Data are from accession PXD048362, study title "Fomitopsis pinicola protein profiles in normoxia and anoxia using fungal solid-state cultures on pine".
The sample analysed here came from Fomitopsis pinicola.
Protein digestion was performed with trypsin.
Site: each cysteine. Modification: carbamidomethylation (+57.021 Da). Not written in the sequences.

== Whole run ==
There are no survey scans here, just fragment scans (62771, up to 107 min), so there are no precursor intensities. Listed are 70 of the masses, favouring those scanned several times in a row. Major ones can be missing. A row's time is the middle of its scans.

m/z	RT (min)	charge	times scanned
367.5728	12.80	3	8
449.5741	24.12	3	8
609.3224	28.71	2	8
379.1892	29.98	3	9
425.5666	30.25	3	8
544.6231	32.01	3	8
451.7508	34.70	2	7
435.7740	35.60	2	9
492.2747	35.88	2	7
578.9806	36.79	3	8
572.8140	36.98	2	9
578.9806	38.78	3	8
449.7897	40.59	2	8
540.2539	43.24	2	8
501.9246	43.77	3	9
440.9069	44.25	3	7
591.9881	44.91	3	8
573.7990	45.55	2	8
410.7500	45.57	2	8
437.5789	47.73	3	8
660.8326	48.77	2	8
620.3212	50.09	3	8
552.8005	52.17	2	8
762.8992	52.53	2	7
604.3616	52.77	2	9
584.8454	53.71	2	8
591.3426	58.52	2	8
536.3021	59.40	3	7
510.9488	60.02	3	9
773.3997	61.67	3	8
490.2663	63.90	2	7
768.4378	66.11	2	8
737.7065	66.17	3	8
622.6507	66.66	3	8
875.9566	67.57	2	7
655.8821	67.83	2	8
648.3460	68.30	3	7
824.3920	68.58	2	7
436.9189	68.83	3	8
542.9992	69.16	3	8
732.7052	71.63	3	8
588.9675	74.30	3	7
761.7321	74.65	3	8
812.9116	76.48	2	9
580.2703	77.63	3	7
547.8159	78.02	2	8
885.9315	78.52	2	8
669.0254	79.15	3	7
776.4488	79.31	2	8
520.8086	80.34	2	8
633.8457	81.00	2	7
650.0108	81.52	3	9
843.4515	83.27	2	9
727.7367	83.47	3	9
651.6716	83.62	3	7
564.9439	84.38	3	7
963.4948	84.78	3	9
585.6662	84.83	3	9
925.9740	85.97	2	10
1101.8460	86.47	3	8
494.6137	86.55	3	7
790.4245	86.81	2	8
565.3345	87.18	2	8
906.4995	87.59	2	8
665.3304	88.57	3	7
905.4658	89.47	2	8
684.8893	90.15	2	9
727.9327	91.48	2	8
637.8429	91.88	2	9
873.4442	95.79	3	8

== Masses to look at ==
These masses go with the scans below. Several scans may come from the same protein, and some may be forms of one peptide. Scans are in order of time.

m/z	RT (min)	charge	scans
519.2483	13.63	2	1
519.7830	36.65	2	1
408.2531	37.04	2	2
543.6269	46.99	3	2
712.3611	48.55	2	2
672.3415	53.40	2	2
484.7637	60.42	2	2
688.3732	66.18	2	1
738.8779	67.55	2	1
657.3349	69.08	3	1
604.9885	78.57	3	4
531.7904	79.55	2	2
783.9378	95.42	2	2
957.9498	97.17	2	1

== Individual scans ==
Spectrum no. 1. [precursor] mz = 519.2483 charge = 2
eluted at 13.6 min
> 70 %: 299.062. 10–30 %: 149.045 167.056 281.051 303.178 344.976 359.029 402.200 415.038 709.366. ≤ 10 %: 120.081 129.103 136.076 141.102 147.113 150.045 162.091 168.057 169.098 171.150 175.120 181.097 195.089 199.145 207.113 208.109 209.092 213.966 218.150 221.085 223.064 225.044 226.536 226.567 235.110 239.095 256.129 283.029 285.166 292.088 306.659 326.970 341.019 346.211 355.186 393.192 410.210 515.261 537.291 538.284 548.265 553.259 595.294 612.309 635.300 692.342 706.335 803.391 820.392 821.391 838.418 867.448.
Leading candidate: FSPASSDQAK (confidence 0.90)
What each peak is:
147.113 → y1
218.150 → y2
346.211 → y3
548.265 → y5
635.300 → y6
706.335 → y7
803.391 → y8
402.200 → y8^2
235.110 → b2
129.103 → y1-H2O
393.192 → y8-H2O^2
207.113 → a2
120.081 → imm(F)

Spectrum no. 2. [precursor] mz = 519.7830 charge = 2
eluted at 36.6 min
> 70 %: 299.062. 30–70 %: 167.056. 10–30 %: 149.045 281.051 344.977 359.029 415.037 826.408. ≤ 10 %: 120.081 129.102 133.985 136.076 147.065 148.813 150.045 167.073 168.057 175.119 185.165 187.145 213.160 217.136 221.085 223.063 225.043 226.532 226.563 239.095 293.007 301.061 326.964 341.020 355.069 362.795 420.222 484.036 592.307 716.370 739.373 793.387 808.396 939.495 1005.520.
Leading candidate: VLSFATGTSR (confidence 0.90)
What each peak is:
175.119 → y1
420.222 → y4
592.307 → y6
739.373 → y7
826.408 → y8
939.495 → y9
213.160 → b2
808.396 → y8-H2O
185.165 → a2
120.081 → imm(F)

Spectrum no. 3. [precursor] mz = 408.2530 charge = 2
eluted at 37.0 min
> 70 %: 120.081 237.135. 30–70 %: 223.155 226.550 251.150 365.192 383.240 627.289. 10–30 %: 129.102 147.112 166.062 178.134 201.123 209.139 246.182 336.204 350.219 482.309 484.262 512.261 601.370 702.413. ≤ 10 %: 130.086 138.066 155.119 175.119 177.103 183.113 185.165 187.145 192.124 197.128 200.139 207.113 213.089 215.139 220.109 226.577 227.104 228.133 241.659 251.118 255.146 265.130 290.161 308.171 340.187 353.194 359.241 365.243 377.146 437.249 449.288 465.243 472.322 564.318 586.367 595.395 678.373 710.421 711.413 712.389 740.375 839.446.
Leading candidate: LTEIALR (confidence 0.90)
What each peak is:
175.119 → y1
359.241 → y3
472.322 → y4
601.370 → y5
702.413 → y6
215.139 → b2
197.128 → b2-H2O
187.145 → a2

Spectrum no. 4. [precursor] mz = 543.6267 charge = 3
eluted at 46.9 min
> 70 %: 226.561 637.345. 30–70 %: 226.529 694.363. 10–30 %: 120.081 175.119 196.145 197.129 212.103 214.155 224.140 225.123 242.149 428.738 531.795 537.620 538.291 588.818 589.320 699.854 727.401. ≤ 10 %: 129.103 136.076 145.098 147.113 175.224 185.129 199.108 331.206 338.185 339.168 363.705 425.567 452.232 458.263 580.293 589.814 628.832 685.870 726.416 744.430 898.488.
Leading candidate: QLNPNFTAPARPFR (confidence 0.90)
What each peak is:
175.119 → y1
458.263 → y8^2
531.795 → y9^2
588.818 → y10^2
637.345 → y11^2
694.363 → y12^2
242.149 → b2
363.705 → y6-NH3^2
898.488 → y8-NH3
628.832 → y11-NH3^2
224.140 → b2-H2O
225.123 → b2-NH3
338.185 → b3-H2O
339.168 → b3-NH3
214.155 → a2
537.620 → prec-H2O^3
212.103 → internal NP
120.081 → imm(F)
589.320 → y10^2 iso1

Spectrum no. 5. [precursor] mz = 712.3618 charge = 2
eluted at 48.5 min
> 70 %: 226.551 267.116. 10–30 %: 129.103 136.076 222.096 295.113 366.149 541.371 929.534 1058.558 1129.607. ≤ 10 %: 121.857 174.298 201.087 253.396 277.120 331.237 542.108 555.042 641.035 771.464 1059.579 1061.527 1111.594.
Leading candidate: MYAEGTTEPLLAK (confidence 0.99)
What each peak is:
331.237 → y3
541.371 → y5
771.464 → y7
929.534 → y9
1058.558 → y10
1129.607 → y11
295.113 → b2
366.149 → b3
129.103 → y1-H2O
1111.594 → y11-H2O
267.116 → a2
201.087 → internal AE
136.076 → imm(Y)

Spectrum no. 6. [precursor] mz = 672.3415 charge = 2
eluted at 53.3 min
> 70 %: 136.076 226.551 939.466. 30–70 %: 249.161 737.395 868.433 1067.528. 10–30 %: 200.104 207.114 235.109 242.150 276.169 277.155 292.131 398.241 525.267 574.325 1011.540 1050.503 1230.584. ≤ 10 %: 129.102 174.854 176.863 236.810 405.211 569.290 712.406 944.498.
Leading candidate: IYQAMYNAITR (confidence 0.99)
What each peak is:
276.169 → y2
574.325 → y5
737.395 → y6
868.433 → y7
939.466 → y8
1067.528 → y9
1230.584 → y10
277.155 → b2
405.211 → b3
525.267 → y9-H2O^2
1050.503 → b9-H2O
249.161 → a2
200.104 → internal QA
292.131 → internal YQ
136.076 → imm(Y)

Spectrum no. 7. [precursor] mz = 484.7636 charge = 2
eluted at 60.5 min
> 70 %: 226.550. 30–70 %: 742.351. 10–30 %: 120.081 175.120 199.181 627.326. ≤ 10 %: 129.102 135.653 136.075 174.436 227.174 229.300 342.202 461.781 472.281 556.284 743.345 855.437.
Leading candidate: LLDAYFAR (confidence 0.99)
What each peak is:
175.120 → y1
556.284 → y4
627.326 → y5
742.351 → y6
855.437 → y7
227.174 → b2
342.202 → b3
199.181 → a2
120.081 → imm(F)
136.075 → imm(Y)

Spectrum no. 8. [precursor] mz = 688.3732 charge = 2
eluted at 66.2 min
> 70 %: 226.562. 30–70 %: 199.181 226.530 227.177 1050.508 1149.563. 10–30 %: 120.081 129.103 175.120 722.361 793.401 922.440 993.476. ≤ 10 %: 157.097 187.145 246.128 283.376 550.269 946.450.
Leading candidate: LIVGAEAPTYWR (confidence 0.99)
What each peak is:
175.120 → y1
722.361 → y5
793.401 → y6
922.440 → y7
993.476 → y8
1050.508 → y9
1149.563 → y10
227.177 → b2
199.181 → a2
129.103 → internal VG-CO
157.097 → internal VG

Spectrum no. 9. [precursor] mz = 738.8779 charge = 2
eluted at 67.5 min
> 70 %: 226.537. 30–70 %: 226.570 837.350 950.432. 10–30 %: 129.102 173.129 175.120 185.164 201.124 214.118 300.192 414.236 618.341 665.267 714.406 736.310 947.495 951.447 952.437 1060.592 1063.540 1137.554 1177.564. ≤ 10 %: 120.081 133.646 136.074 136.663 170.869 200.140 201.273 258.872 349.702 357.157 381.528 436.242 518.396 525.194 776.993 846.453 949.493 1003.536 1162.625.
Leading candidate: SIVNILTAGECSGR (confidence 0.99)
What each peak is:
175.120 → y1
665.267 → y6
736.310 → y7
837.350 → y8
950.432 → y9
1177.564 → y11
201.124 → b2
300.192 → b3
414.236 → b4
173.129 → a2

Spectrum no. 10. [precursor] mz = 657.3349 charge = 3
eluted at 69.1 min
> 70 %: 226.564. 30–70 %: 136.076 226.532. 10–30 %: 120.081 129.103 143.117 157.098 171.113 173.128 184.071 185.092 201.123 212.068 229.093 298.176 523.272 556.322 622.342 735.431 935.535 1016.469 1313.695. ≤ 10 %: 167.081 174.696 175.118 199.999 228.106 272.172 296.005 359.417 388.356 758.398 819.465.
Leading candidate: NNPSLMSGSFSLLVHNPR (confidence 0.90)
What each peak is:
175.118 → y1
272.172 → y2
523.272 → y4
622.342 → y5
735.431 → y6
935.535 → y8
1313.695 → y12
229.093 → b2
212.068 → b2-NH3
298.176 → internal PSL
120.081 → imm(F)

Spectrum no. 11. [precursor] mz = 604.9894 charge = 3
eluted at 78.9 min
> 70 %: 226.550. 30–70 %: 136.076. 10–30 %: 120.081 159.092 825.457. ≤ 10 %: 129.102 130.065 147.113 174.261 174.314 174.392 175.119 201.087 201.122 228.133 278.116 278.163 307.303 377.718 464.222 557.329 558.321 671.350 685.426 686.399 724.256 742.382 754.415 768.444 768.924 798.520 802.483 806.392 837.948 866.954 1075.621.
Leading candidate: GGYFEALNYLKPIAEK (confidence 0.90)
What each peak is:
147.113 → y1
557.329 → y5
685.426 → y6
798.520 → y7
1075.621 → y9
278.116 → b3
129.102 → y1-H2O
120.081 → imm(F)
136.076 → imm(Y)

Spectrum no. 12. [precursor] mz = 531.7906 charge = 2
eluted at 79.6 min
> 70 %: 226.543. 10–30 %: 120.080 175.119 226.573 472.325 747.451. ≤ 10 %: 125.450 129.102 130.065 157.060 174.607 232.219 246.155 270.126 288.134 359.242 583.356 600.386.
Leading candidate: EWFQILAR (confidence 0.99)
What each peak is:
175.119 → y1
246.155 → y2
359.242 → y3
472.325 → y4
600.386 → y5
747.451 → y6
583.356 → y5-NH3
288.134 → a2
120.080 → imm(F)

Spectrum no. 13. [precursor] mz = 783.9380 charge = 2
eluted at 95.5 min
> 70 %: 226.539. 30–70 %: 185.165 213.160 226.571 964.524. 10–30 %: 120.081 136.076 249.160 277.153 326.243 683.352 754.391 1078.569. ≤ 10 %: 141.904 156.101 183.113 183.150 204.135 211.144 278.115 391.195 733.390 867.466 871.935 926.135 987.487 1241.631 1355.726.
Leading candidate: IVIYNPLAGGFFAGK (confidence 0.99)
What each peak is:
204.135 → y2
683.352 → y7
754.391 → y8
867.466 → y9
964.524 → y10
1078.569 → y11
1241.631 → y12
213.160 → b2
326.243 → b3
185.165 → a2
183.150 → internal PL-CO
211.144 → internal PL
249.160 → internal IY-CO
277.153 → internal IY
278.115 → internal YN
391.195 → internal IYN
120.081 → imm(F)
136.076 → imm(Y)

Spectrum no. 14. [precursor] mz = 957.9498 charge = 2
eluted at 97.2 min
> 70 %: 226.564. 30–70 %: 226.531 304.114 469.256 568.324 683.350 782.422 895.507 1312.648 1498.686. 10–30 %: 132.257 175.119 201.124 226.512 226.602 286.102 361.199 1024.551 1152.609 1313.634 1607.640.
Leading candidate: TSDIGECQEIVDVFFR (confidence 0.99)
What each peak is:
175.119 → y1
469.256 → y3
568.324 → y4
683.350 → y5
782.422 → y6
895.507 → y7
1024.551 → y8
1152.609 → y9
1312.648 → y10
1498.686 → y12
304.114 → b3
286.102 → b3-H2O

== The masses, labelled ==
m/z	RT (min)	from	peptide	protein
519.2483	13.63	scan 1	FSPASSDQAK	HECT-type E3 ubiquitin transferase (S8EIH5)
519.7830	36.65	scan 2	VLSFATGTSR	HECT-type E3 ubiquitin transferase (S8EIH5)
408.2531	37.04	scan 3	LTEIALR	NADP-dependent oxidoreductase domain-containing protein (S8FY28)
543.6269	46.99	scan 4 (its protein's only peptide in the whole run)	QLNPNFTAPARPFR	asparagine--tRNA ligase (A0A165SRT4) (rests on one peptide)
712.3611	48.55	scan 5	MYAEGTTEPLLAK	NADP-dependent oxidoreductase domain-containing protein (S8FY28)
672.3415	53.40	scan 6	IYQAMYNAITR	NADP-dependent oxidoreductase domain-containing protein (S8FY28)
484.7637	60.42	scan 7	LLDAYFAR	HECT-type E3 ubiquitin transferase (S8EIH5)
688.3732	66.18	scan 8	LIVGAEAPTYWR	NADP-dependent oxidoreductase domain-containing protein (S8FY28)
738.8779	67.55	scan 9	SIVNILTAGECSGR	HECT-type E3 ubiquitin transferase (S8EIH5)
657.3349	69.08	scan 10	NNPSLMSGSFSLLVHNPR	HECT-type E3 ubiquitin transferase (S8EIH5)
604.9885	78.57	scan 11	GGYFEALNYLKPIAEK	NADP-dependent oxidoreductase domain-containing protein (S8FY28)
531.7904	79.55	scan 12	EWFQILAR	HECT-type E3 ubiquitin transferase (S8EIH5)
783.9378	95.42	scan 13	IVIYNPLAGGFFAGK	NADP-dependent oxidoreductase domain-containing protein (S8FY28)
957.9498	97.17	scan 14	TSDIGECQEIVDVFFR	NADP-dependent oxidoreductase domain-containing protein (S8FY28)

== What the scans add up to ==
- Scans 1, 2, 7, 9, 10 and 12: 6 peptides of HECT-type E3 ubiquitin transferase (FOMPIDRAFT_1045646, S8EIH5, Fomitopsis schrenkii). These scans cover residues 3049-3062, 3126-3135, 3267-3284, 3360-3367, 3419-3426 and 3590-3599 of its 3668 residues.
- Scans 3, 5, 6, 8, 11, 13 and 14: 7 peptides of NADP-dependent oxidoreductase domain-containing protein (FOMPIDRAFT_1044483, S8FY28, Fomitopsis schrenkii). These scans cover residues 13-28, 39-51, 153-163, 180-194, 225-240, 245-251 and 300-311 of its 311 residues.